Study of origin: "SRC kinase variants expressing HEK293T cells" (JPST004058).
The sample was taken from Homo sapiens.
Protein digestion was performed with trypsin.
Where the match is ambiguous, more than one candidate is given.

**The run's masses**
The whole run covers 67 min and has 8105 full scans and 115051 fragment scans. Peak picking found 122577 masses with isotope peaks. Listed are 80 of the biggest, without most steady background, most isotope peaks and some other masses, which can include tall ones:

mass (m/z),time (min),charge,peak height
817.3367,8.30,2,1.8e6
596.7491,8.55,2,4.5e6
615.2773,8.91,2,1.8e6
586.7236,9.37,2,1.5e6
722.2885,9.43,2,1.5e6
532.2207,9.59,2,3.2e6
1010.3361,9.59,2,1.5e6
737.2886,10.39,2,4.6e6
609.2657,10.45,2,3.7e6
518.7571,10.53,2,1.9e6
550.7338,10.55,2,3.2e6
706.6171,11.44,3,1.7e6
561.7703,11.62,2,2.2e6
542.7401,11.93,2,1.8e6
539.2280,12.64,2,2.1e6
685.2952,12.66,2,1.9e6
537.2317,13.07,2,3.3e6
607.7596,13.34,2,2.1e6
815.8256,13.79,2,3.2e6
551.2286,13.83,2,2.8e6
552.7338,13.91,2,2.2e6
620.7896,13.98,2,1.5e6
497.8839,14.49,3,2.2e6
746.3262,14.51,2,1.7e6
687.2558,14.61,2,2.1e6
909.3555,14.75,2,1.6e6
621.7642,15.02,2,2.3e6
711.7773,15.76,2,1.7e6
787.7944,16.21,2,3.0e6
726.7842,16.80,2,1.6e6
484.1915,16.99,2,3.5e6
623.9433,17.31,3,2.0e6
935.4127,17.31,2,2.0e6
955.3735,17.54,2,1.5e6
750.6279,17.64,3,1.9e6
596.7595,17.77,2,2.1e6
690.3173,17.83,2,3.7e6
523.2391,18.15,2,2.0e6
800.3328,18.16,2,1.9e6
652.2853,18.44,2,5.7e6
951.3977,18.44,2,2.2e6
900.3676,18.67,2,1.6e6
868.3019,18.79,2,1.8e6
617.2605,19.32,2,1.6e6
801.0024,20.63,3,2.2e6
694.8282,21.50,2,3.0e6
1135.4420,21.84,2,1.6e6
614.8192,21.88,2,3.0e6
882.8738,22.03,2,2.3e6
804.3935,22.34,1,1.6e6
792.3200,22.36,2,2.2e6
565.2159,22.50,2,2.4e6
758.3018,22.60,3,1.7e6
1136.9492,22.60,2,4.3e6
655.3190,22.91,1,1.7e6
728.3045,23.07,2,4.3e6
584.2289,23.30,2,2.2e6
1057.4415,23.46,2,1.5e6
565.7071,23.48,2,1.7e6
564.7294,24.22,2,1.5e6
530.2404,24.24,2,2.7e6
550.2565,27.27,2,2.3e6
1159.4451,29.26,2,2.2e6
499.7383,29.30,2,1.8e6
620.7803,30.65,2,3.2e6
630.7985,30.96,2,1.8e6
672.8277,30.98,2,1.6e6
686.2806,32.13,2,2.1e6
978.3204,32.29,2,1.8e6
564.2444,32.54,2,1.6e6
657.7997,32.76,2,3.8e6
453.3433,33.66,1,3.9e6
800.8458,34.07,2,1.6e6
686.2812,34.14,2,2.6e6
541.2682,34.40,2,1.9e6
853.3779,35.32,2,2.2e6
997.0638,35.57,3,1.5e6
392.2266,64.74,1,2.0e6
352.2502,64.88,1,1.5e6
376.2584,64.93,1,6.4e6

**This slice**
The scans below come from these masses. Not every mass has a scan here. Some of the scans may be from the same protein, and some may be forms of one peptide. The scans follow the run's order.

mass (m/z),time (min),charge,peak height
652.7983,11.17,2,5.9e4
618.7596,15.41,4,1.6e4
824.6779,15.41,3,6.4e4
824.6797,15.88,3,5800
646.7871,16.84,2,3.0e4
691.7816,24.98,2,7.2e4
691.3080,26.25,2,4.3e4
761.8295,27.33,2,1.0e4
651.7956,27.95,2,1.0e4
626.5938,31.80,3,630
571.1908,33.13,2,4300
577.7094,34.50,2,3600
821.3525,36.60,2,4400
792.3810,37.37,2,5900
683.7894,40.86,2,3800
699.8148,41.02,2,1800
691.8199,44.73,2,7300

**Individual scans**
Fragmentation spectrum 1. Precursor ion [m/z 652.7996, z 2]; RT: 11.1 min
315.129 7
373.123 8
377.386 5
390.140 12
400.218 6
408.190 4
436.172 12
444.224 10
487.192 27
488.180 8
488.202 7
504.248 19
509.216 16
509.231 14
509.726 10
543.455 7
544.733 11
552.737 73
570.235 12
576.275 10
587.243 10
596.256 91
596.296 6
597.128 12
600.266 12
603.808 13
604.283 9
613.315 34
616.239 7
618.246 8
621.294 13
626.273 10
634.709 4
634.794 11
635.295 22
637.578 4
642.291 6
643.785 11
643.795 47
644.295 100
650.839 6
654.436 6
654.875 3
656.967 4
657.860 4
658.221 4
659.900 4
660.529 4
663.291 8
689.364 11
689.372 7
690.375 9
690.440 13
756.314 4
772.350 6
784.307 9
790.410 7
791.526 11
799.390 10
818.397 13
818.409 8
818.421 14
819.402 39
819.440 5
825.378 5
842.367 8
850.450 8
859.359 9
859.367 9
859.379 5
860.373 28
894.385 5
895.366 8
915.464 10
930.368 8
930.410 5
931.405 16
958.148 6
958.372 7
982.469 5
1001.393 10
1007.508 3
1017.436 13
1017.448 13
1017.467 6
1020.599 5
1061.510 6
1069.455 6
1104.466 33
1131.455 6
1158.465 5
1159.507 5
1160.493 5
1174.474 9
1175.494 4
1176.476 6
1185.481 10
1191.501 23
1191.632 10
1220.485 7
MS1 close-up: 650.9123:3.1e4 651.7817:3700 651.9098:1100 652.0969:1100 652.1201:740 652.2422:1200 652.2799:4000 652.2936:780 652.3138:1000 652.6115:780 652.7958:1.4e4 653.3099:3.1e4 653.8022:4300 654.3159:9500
Best candidate: LSSSASREPY(+79.97)K
Probability: 99%
Fragment annotation: 644.295 [parent-NH3(2+)], 596.256 [y10(2+)], 552.737 [y9(2+)], 643.795 [parent-H2O(2+)], 1104.466 [y9], 487.192 [y3], 1191.501 [y10], 509.231 [y8(2+)], 603.808 [parent-H3PO4(2+)], 1017.436 [y8], 818.397 [b8], 390.140 [y2], 689.364 [b7], 587.243 [y10-H2O(2+)], 915.464 [b9], 859.367 [y6], 1174.474 [y10-NH3], 373.123 [y2-NH3], 616.239 [y4], 772.350 [y5], 930.410 [y7], 1158.465 [b10]

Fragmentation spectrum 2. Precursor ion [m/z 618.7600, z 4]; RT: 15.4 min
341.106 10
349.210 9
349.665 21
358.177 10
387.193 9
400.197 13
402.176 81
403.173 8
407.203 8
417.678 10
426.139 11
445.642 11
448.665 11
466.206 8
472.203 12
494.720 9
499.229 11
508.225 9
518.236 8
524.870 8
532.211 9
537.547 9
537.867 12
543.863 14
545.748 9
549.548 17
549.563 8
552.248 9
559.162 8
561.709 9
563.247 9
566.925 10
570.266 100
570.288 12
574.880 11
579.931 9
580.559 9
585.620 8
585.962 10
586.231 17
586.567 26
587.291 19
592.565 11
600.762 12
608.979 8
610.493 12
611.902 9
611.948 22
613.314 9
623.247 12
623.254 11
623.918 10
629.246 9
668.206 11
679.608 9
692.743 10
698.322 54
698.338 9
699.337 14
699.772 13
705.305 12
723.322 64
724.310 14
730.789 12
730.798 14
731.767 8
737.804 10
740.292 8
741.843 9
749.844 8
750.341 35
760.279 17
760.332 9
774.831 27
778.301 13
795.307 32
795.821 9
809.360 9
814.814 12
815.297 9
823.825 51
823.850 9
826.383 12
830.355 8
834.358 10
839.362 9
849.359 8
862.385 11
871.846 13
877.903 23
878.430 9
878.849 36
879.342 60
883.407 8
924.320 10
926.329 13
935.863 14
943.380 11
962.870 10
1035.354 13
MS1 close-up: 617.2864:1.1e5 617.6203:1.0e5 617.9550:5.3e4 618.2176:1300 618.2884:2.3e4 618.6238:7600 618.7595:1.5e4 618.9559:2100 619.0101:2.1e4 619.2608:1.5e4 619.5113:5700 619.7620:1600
Best candidate: THYPAQQGEY(+79.97)QTHQPVY(+79.97)HK
Probability: 90%
Close rivals: THYPAQQGEYQT(+79.97)HQPVY(+79.97)HK, probability 5%
Fragment annotation (top candidate): 570.266 [b5], 402.176 [b3], 723.322 [y5], 879.342 [y13-NH3(2+)], 698.322 [b6], 823.825 [y12(2+)], 878.849 [y13-H2O(2+)], 795.307 [y11(2+)], 349.665 [b6(2+)], 549.548 [y12(3+)], 730.789 [y10(2+)], 600.762 [y9-NH3(2+)], 826.383 [b7], 814.814 [y12-H2O(2+)], 499.229 [b4], 417.678 [y6-NH3(2+)], 834.358 [y6-NH3], 552.248 [b5-H2O], 494.720 [y7(2+)], 809.360 [b7-NH3], 883.407 [b8]

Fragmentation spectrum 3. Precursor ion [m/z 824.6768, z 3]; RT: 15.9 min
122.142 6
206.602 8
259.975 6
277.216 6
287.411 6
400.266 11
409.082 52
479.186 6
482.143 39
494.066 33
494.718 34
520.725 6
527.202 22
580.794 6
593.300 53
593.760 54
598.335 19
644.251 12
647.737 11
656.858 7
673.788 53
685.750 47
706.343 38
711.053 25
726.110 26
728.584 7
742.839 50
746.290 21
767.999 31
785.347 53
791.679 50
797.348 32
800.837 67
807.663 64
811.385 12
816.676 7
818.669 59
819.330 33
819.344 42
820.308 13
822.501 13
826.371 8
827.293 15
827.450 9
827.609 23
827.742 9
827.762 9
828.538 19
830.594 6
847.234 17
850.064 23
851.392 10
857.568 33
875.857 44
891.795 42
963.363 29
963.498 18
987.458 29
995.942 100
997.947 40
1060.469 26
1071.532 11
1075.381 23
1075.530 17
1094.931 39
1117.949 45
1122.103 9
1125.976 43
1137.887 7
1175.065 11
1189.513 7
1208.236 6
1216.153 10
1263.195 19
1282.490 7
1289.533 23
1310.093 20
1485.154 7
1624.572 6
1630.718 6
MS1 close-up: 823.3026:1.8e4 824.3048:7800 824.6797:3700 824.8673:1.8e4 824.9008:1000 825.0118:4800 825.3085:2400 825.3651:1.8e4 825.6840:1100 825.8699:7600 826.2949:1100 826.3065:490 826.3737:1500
Best candidate: THY(+79.97)PAQQGEYQTHQPVY(+79.97)HK
Probability: 90%
Fragment annotation: 995.942 [y16(2+)], 818.669 [parent-H2O(3+)], 1094.931 [b17(2+)], 482.143 [b3], 494.718 [y7(2+)], 963.363 [b8], 1075.381 [b9-NH3], 527.202 [y3], 851.392 [y6]

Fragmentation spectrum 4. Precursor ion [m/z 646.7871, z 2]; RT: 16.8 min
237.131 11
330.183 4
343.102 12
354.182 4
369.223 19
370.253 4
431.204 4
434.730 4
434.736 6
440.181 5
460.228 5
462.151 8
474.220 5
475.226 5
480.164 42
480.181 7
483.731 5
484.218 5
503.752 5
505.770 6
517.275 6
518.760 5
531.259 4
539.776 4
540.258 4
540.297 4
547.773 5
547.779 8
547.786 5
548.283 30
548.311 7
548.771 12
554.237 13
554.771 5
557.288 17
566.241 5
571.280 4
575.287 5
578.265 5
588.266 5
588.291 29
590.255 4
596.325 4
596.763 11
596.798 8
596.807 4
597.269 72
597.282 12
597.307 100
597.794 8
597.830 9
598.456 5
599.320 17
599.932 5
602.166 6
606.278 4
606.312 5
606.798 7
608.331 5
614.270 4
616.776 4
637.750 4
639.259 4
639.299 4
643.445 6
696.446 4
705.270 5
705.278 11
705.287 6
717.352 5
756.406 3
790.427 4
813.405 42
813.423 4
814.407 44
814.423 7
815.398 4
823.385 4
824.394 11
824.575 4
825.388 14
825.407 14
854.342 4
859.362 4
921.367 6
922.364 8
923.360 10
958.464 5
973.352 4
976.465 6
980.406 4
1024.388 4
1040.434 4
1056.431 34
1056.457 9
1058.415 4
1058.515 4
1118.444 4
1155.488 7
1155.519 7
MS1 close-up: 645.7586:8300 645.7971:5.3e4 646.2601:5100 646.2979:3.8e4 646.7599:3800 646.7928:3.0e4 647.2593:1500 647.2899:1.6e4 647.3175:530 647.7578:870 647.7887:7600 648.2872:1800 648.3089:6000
Best candidate: HVY(+79.97)PQPGMQR
Probability: 99%
Fragment annotation: 480.164 [b3], 813.405 [y7], 1056.431 [y8], 588.291 [y5], 705.278 [b5], 237.131 [b2], 597.794 [parent-H3PO4(2+)], 462.151 [b3-H2O], 1155.488 [y9], 578.265 [y9(2+)], 474.220 [y4-NH3], 1118.444 [b9], 859.362 [b7], 973.352 [b8-NH3]

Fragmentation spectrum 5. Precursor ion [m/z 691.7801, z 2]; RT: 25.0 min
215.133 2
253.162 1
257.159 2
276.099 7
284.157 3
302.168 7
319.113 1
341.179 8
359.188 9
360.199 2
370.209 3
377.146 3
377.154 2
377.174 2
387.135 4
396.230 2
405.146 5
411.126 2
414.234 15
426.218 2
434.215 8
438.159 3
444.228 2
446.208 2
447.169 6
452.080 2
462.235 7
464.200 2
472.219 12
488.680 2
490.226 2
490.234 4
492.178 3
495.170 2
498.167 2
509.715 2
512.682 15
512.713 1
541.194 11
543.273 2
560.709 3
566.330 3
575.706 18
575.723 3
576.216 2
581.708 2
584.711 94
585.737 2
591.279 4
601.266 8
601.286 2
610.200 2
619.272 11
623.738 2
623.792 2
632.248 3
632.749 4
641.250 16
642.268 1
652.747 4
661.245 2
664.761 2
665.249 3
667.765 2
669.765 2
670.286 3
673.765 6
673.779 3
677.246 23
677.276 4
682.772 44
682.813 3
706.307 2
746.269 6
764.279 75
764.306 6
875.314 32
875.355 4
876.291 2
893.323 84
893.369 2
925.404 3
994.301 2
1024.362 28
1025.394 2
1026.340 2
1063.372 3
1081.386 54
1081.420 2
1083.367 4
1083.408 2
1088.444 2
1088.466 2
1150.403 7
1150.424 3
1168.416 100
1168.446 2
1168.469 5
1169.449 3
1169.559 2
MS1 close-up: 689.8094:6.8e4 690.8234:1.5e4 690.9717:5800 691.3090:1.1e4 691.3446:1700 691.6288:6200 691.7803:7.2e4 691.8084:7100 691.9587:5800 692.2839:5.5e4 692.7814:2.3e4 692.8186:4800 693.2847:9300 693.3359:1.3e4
Best candidate: TLSGMESY(+79.97)C(+57.02)VR
Probability: 99%
Fragment annotation: 1168.416 [y9], 584.711 [y9(2+)], 893.323 [y6], 764.279 [y5], 1081.386 [y8], 682.772 [parent-H2O(2+)], 875.314 [y6-H2O], 1024.362 [y7], 677.246 [y4], 575.706 [y9-H2O(2+)], 641.250 [y10(2+)], 512.682 [y7(2+)], 472.219 [b5-H2O], 541.194 [y8(2+)], 619.272 [b6], 359.188 [b4], 434.215 [y3], 601.266 [b6-H2O], 341.179 [b4-H2O], 1150.403 [y9-H2O], 462.235 [a5], 302.168 [b3], 276.099 [internal-SGM], 447.169 [y6(2+)], 746.269 [y5-H2O], 405.146 [internal-SGME], 490.234 [b5], 591.279 [a6], 632.749 [y10-NH3(2+)], 284.157 [b3-H2O], 632.248 [y10-H2O(2+)], 438.159 [y6-H2O(2+)], 1063.372 [y8-H2O], 706.307 [b7], 876.291 [y6-NH3], 257.159 [y2-NH3]

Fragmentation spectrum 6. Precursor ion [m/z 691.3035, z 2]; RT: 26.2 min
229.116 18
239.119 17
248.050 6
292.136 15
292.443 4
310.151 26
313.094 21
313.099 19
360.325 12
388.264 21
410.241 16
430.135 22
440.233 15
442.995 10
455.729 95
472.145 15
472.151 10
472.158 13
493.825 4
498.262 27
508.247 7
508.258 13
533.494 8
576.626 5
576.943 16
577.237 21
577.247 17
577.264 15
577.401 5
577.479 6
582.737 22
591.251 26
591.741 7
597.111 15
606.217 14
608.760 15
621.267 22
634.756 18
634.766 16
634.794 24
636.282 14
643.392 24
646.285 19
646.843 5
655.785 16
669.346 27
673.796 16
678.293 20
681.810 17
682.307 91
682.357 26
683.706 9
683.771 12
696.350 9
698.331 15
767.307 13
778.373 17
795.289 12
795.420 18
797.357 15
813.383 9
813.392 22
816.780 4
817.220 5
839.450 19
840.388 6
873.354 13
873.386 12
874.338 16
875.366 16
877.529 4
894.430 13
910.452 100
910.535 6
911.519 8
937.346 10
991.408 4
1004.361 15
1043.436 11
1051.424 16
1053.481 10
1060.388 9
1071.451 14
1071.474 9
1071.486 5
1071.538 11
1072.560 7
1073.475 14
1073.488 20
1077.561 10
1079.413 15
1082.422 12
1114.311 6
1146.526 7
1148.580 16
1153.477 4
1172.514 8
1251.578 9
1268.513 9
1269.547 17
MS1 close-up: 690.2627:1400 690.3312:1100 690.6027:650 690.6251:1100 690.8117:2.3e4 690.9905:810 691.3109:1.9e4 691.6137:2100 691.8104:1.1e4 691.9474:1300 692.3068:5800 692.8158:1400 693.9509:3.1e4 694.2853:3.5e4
Best candidate: IDY(+79.97)PPEFHQR
Probability: 99%
Fragment annotation: 910.452 [y7], 455.729 [y7(2+)], 682.307 [parent-H2O(2+)], 813.392 [y6], 229.116 [b2], 634.756 [y9(2+)], 577.247 [y8(2+)], 1051.424 [a8], 1079.413 [b8], 472.145 [b3], 440.233 [y3], 698.331 [y5-H2O], 795.289 [b6], 1268.513 [y9], 1153.477 [y8]

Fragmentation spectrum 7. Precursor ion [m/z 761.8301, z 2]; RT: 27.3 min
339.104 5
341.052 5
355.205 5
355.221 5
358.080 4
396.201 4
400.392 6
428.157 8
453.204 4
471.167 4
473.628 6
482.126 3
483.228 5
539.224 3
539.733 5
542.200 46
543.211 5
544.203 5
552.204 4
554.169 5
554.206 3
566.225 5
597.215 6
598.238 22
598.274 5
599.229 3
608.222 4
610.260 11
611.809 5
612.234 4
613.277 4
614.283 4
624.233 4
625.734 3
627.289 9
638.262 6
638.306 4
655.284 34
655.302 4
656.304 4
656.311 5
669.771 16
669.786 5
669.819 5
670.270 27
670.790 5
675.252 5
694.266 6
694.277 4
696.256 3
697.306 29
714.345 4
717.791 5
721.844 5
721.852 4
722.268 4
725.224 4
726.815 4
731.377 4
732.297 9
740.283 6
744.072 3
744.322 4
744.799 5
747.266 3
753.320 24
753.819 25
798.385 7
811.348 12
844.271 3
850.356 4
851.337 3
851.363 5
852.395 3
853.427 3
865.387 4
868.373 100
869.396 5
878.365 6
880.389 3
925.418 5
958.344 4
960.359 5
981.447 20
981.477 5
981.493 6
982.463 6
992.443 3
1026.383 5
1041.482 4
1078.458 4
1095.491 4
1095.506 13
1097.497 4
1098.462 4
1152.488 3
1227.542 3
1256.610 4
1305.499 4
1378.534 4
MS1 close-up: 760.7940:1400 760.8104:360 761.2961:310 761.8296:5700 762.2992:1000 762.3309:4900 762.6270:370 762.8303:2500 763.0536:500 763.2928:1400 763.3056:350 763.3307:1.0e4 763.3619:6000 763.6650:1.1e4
Best candidate: ALY(+79.97)NIGNVY(+79.97)HAK
Probability: 80%
Close rivals: ALY(+79.97)NLGNVY(+79.97)HAK, probability 15%
Fragment annotation (top candidate): 868.373 [y7], 542.200 [b4], 655.284 [b5], 697.306 [y5], 753.819 [parent-NH3(2+) iso1], 753.320 [parent-NH3(2+)], 598.238 [y4], 981.447 [y8], 669.771 [y10(2+)], 811.348 [y6], 627.289 [a5], 428.157 [b3], 638.262 [b5-NH3], 925.418 [b8], 539.733 [y9-NH3(2+)], 355.205 [y3], 717.791 [y11-NH3(2+)], 1078.458 [y9-NH3], 358.080 [internal-Y(+79.97)N], 1095.491 [y9], 1305.499 [b10], 851.337 [y7-NH3]

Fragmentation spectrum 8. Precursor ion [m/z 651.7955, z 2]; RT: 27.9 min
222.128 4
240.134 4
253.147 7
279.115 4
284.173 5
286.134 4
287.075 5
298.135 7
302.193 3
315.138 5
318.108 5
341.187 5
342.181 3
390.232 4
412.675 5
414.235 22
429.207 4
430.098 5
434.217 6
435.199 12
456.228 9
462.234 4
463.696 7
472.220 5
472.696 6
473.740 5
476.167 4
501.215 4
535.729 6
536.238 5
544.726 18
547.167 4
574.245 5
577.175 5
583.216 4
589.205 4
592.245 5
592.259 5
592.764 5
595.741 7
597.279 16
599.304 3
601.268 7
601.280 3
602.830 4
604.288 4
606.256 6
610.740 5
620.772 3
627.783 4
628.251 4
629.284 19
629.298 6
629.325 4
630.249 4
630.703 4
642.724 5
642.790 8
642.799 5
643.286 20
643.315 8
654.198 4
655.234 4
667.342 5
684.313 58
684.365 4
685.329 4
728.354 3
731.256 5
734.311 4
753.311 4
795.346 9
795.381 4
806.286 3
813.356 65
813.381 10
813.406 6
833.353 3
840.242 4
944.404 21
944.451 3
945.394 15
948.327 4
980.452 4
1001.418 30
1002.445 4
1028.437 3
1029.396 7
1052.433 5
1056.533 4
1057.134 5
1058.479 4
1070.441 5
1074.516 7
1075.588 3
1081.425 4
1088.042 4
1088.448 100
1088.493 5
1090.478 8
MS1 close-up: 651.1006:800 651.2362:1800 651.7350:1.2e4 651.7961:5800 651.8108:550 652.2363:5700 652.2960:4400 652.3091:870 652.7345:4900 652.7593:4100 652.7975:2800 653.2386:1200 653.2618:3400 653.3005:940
Against scan 5, the neutral mass is about 79.97 Da lighter. Shared peaks include scan 5's y3. Shifted by that mass, divided by the ion's charge: scan 5's y4 to 597.279, y5 to 684.313, y6 to 813.356, y7 to 944.404, y7(2+) to 472.696.
Best candidate: TLSGMESYC(+57.02)VR
Probability: 99%
Fragment annotation: 1088.448 [y9], 813.356 [y6], 684.313 [y5], 1001.418 [y8], 944.404 [y7], 643.286 [parent-NH3(2+)], 544.726 [y9(2+)], 597.279 [y4], 795.346 [y6-H2O], 642.790 [parent-H2O(2+)], 601.268 [y10(2+)], 1029.396 [b9], 463.696 [y7-H2O(2+)], 434.217 [y3], 535.729 [y9-H2O(2+)], 472.696 [y7(2+)], 1070.441 [y9-H2O], 592.764 [y10-NH3(2+)], 341.187 [b4-H2O], 592.259 [y10-H2O(2+)], 318.108 [internal-GME], 472.220 [b5-H2O], 501.215 [y8(2+)]

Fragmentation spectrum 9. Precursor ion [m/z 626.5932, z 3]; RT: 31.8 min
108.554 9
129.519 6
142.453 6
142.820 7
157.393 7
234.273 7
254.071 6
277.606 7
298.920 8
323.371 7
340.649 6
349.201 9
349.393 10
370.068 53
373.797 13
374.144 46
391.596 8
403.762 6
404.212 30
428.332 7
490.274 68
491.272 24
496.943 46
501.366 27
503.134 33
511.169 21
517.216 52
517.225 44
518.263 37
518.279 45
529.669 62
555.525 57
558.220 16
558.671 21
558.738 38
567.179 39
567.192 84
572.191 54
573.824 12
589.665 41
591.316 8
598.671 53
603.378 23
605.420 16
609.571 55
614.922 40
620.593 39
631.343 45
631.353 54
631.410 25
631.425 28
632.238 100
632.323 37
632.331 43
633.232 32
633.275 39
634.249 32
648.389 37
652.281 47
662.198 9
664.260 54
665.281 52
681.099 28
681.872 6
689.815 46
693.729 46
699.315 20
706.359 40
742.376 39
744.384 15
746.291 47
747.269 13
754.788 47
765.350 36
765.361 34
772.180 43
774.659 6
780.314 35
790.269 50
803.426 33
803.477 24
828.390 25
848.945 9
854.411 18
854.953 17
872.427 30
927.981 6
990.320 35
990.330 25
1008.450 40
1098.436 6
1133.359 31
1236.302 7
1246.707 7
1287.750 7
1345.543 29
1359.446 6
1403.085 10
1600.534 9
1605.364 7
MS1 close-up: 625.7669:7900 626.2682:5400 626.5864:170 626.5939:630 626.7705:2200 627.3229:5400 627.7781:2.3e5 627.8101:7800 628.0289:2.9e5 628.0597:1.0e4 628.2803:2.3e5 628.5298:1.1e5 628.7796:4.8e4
Best candidate: RDVFLNGSY(+79.97)NDY(+79.97)VR
Probability: 85%
Fragment annotation: 632.238 [y4], 567.192 [y8(2+)], 490.274 [a4], 529.669 [y7-H2O(2+)], 631.353 [b5], 517.216 [y3], 746.291 [y5], 518.279 [b4], 620.593 [parent-H2O(3+)], 1133.359 [y8], 872.427 [b8-NH3], 558.671 [y8-NH3(2+)], 558.220 [b9-NH3(2+)]

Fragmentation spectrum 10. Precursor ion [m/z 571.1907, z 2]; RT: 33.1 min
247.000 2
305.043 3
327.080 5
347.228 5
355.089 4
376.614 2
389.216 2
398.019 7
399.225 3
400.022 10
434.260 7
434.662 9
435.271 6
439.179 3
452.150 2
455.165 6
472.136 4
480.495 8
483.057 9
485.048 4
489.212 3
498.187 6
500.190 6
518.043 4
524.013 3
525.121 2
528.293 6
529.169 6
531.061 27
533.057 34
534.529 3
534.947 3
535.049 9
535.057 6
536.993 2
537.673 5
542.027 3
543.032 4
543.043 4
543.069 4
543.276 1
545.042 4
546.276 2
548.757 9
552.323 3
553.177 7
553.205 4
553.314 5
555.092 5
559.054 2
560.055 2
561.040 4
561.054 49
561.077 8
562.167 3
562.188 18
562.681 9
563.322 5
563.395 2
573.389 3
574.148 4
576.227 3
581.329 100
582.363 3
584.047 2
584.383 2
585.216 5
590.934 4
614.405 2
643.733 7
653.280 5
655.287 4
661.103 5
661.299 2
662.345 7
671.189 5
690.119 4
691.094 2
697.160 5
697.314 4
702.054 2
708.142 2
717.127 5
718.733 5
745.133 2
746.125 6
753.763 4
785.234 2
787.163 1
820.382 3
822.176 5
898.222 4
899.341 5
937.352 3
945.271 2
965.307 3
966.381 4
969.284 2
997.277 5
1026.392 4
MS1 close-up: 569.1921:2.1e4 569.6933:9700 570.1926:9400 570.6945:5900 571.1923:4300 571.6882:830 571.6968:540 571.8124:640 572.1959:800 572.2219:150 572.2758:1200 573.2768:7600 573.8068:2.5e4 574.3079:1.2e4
Best candidate: unknown

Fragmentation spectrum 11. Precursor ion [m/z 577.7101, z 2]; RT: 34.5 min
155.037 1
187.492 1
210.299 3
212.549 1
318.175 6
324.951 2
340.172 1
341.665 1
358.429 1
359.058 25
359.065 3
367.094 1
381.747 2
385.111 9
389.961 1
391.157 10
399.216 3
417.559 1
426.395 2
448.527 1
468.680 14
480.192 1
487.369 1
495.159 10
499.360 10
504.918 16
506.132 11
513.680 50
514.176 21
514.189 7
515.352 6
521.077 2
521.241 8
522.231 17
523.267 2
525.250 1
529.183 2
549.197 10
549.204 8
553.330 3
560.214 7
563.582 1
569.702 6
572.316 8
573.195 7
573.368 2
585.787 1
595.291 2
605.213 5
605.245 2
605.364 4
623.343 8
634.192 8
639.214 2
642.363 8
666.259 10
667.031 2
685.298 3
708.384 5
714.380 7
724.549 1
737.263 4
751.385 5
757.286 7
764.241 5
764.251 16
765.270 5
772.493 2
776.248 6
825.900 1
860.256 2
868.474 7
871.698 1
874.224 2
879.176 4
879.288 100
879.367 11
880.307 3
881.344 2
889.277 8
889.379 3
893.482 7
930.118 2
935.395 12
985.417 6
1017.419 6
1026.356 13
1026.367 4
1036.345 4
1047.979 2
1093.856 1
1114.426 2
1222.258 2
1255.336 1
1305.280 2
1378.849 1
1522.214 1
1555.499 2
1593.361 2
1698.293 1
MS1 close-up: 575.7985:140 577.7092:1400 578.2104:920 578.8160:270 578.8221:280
Best candidate: GAFDY(+79.97)WC(+57.02)R
Probability: 99%
Fragment annotation: 879.288 [y5], 513.680 [y6(2+)], 764.251 [y4], 1026.356 [y6], 506.132 [internal-FDY(+79.97)], 391.157 [b4], 549.197 [y7(2+)], 634.192 [b5]

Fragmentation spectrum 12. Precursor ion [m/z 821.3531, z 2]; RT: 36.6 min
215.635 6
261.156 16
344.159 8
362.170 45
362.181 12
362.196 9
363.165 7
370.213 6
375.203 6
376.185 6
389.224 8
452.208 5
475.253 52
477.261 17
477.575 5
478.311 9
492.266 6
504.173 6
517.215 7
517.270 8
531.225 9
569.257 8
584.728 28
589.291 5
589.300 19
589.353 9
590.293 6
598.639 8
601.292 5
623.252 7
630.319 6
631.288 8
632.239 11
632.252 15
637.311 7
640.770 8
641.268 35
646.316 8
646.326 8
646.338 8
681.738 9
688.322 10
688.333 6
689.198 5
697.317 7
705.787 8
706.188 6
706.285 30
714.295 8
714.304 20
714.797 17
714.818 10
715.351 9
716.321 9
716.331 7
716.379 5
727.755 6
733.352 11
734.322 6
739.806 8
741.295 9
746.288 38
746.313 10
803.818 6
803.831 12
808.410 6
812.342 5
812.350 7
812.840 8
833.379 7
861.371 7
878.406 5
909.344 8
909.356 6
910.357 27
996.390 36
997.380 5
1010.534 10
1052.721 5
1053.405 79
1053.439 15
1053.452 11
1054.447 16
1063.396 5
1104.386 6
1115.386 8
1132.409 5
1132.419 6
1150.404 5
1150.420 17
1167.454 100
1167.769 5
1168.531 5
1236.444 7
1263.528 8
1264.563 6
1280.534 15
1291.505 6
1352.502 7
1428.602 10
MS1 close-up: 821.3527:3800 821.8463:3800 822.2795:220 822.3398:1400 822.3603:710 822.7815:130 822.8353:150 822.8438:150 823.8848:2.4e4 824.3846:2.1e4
Compared with scan 9, the neutral mass is about 236.07 Da lighter. Recurring here: that scan's y3, y4 and y5.
Best candidate: DVFLNGSYNDY(+79.97)VR
Probability: 99%
Fragment annotation: 1167.454 [y9], 1053.405 [y8], 475.253 [b4], 362.170 [b3], 746.288 [y5], 996.390 [y7], 714.304 [y11(2+)], 589.300 [b5], 1150.420 [y9-NH3], 1280.534 [y10], 632.252 [y10-NH3(2+)], 733.352 [b7], 632.239 [y4], 716.321 [b7-NH3], 715.351 [b7-H2O], 705.787 [y11-NH3(2+)], 640.770 [y10(2+)], 1263.528 [y10-NH3], 812.840 [parent-NH3(2+)], 646.316 [b6], 344.159 [b3-H2O], 517.215 [y3], 375.203 [internal-FLN], 909.356 [y6], 812.342 [parent-H2O(2+)], 878.406 [b8-H2O]

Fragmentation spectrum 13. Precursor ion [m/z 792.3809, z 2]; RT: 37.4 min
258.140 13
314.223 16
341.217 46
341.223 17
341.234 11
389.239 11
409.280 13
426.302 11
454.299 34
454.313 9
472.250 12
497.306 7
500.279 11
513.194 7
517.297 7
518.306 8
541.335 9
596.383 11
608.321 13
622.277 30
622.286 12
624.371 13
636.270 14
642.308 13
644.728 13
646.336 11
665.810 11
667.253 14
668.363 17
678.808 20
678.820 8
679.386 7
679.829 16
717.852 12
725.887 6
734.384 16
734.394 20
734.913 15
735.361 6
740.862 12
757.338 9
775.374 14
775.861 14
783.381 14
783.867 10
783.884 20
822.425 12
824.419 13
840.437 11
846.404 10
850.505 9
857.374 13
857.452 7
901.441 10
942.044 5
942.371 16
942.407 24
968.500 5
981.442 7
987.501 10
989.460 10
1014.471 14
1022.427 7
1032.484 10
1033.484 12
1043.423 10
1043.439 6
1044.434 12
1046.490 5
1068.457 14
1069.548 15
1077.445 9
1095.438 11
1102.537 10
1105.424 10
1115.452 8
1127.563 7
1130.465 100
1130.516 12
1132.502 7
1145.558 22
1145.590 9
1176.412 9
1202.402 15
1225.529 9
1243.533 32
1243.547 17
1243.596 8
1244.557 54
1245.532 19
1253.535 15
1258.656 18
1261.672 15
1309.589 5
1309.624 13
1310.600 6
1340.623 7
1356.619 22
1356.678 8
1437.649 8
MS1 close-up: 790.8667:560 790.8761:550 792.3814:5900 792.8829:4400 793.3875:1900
Best candidate: NLLLSTS(+79.97)EEQIEK
Probability: 85%
Close rivals: NLLLST(+79.97)SEEQIEK, probability 15%
Fragment annotation (top candidate): 1130.465 [y9], 341.217 [b3], 454.299 [b4], 622.277 [y10(2+)], 1356.619 [y11], 1145.558 [y10-H3PO4], 783.884 [parent-H2O(2+) iso1], 1258.656 [y11-H3PO4], 1243.547 [y10], 942.371 [y7], 783.381 [parent-H2O(2+)], 775.374 [y6], 258.140 [y2-H2O], 624.371 [b6-H2O], 1044.434 [y8 iso1], 1033.484 [y9-H3PO4 iso1], 646.336 [y5], 389.239 [y3], 500.279 [y4-NH3], 840.437 [b8-H3PO4], 1043.423 [y8], 783.867 [parent-NH3(2+)], 1032.484 [y9-H3PO4], 541.335 [b5], 1225.529 [y10-H2O], 678.820 [y11(2+)], 1437.649 [b12], 517.297 [y4], 735.361 [y12(2+)]

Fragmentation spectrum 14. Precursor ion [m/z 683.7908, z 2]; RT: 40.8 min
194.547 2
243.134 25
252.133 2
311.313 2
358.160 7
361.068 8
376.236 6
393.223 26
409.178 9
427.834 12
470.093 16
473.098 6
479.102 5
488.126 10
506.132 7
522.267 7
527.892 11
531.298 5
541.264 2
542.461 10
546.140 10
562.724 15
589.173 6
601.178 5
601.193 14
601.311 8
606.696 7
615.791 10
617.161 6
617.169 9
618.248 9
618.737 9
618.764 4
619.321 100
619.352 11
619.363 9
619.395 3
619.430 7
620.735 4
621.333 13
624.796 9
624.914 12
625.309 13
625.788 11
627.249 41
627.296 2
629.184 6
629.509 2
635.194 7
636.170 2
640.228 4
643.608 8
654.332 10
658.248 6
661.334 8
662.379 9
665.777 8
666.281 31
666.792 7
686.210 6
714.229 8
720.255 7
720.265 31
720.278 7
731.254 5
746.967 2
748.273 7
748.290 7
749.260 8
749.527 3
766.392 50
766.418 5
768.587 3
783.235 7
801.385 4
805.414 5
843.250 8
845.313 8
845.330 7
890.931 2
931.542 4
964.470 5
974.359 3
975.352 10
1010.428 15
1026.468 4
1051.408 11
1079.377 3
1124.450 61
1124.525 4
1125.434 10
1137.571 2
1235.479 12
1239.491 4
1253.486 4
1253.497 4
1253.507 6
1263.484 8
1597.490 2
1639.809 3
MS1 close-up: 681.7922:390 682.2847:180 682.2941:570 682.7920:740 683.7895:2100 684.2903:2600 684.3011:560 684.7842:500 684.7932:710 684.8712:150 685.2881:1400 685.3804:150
Best candidate: IEDY(+79.97)FPEFAR
Probability: 99%
Fragment annotation: 619.321 [y5], 1124.450 [y8], 766.392 [y6], 627.249 [y9(2+)], 720.265 [a5], 393.223 [y3], 243.134 [b2], 562.724 [y8(2+)], 601.193 [b4], 1235.479 [y9-H2O], 618.737 [y9-NH3(2+)], 618.248 [y9-H2O(2+)], 601.311 [y5-H2O], 845.313 [b6], 506.132 [internal-DY(+79.97)F], 358.160 [b3], 748.273 [b5], 522.267 [y4], 1253.486 [y9], 974.359 [b7]

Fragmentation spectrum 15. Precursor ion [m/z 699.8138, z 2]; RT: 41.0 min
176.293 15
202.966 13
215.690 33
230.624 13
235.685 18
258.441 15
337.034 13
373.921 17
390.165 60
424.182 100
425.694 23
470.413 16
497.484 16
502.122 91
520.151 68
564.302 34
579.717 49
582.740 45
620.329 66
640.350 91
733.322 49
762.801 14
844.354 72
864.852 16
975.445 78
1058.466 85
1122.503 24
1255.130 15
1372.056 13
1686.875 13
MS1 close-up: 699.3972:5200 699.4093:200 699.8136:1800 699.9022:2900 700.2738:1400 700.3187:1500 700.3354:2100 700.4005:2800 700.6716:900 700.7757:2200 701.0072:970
Best candidate: YLM(+15.99)IEEY(+79.97)LTK
Probability: 60%
Fragment annotation: 424.182 [b3], 502.122 [internal-EEY(+79.97)], 975.445 [y7], 844.354 [y6-H2O], 733.322 [y5]

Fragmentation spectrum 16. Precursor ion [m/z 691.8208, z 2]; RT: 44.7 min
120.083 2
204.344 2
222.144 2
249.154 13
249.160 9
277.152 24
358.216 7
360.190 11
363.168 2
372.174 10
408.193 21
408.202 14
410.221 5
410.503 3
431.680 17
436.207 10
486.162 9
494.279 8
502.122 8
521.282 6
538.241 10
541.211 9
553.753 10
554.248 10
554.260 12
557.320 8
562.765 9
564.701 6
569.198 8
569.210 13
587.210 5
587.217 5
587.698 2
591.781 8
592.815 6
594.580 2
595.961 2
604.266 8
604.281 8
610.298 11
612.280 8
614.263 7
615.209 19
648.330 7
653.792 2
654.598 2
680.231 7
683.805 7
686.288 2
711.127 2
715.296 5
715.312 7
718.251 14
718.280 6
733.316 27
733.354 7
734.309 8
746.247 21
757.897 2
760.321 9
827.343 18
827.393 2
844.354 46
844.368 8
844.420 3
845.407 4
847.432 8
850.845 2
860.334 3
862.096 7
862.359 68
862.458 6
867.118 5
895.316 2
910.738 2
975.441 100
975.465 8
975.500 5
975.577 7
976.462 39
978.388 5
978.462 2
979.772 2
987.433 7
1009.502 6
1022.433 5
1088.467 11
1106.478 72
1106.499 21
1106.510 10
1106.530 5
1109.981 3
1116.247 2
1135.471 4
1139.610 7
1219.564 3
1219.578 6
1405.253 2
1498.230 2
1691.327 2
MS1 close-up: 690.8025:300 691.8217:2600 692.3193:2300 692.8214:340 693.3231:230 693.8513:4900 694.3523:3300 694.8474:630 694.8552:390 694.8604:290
Best candidate: YLMIEEY(+79.97)LTK
Probability: 99%
Fragment annotation: 975.441 [y7], 1106.478 [y8], 862.359 [y6], 844.354 [y6-H2O], 733.316 [y5], 277.152 [b2], 408.193 [b3], 615.209 [internal-IEEY(+79.97)], 431.680 [y6(2+)], 554.260 [y8(2+) iso1], 610.298 [y9(2+)], 1088.467 [y8-H2O], 553.753 [y8(2+)], 372.174 [internal-IEE], 486.162 [internal-EY(+79.97)L], 249.160 [a2], 502.122 [internal-EEY(+79.97)], 604.281 [y4], 715.312 [y5-H2O], 358.216 [internal-LMI], 521.282 [b4], 587.210 [internal-EY(+79.97)LT], 1135.471 [b8], 1219.564 [y9]

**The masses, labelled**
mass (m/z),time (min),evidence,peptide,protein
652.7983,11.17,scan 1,LSSSASREPY(+79.97)K,YTHDC1
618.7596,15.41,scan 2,THYPAQQGEY(+79.97)QTHQPVY(+79.97)HK (site uncertain),BAG3
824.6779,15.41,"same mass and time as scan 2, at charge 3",THYPAQQGEY(+79.97)QTHQPVY(+79.97)HK (site uncertain),BAG3
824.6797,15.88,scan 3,THY(+79.97)PAQQGEYQTHQPVY(+79.97)HK,BAG3
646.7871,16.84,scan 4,HVY(+79.97)PQPGMQR,BAG3
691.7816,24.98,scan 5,TLSGMESY(+79.97)C(+57.02)VR,CCT4
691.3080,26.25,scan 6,IDY(+79.97)PPEFHQR,YTHDC1
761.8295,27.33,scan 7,ALY(+79.97)NIGNVY(+79.97)HAK (I or L uncertain),GPSM1 (or a close relative)
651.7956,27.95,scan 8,TLSGMESYC(+57.02)VR,CCT4
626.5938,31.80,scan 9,RDVFLNGSY(+79.97)NDY(+79.97)VR,YTHDC1
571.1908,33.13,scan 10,no label,-
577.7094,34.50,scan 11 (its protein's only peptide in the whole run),GAFDY(+79.97)WC(+57.02)R,SCMH1 (rests on one peptide)
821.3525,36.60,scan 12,DVFLNGSYNDY(+79.97)VR,YTHDC1
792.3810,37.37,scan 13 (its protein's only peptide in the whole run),NLLLSTS(+79.97)EEQIEK (site uncertain),IFNAR1 (rests on one peptide)
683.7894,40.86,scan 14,IEDY(+79.97)FPEFAR,GNAS
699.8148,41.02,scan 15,YLM(+15.99)IEEY(+79.97)LTK (uncertain),"BAG3, if the peptide is right"
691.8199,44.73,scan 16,YLMIEEY(+79.97)LTK,BAG3

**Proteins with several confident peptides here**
- Scans 1, 6, 9 and 12: 4 peptides of YTH domain-containing protein 1 (YTHDC1, Q96MU7). These scans cover residues 117-127, 551-560 and 581-594 of its 727 residues.
- Scans 2, 3, 4 and 16: 3 peptides of BAG family molecular chaperone regulator 3 (BAG3, O95817). These scans cover residues 112-121, 231-249 and 451-460 of its 575 residues. Scan 15 may belong here too.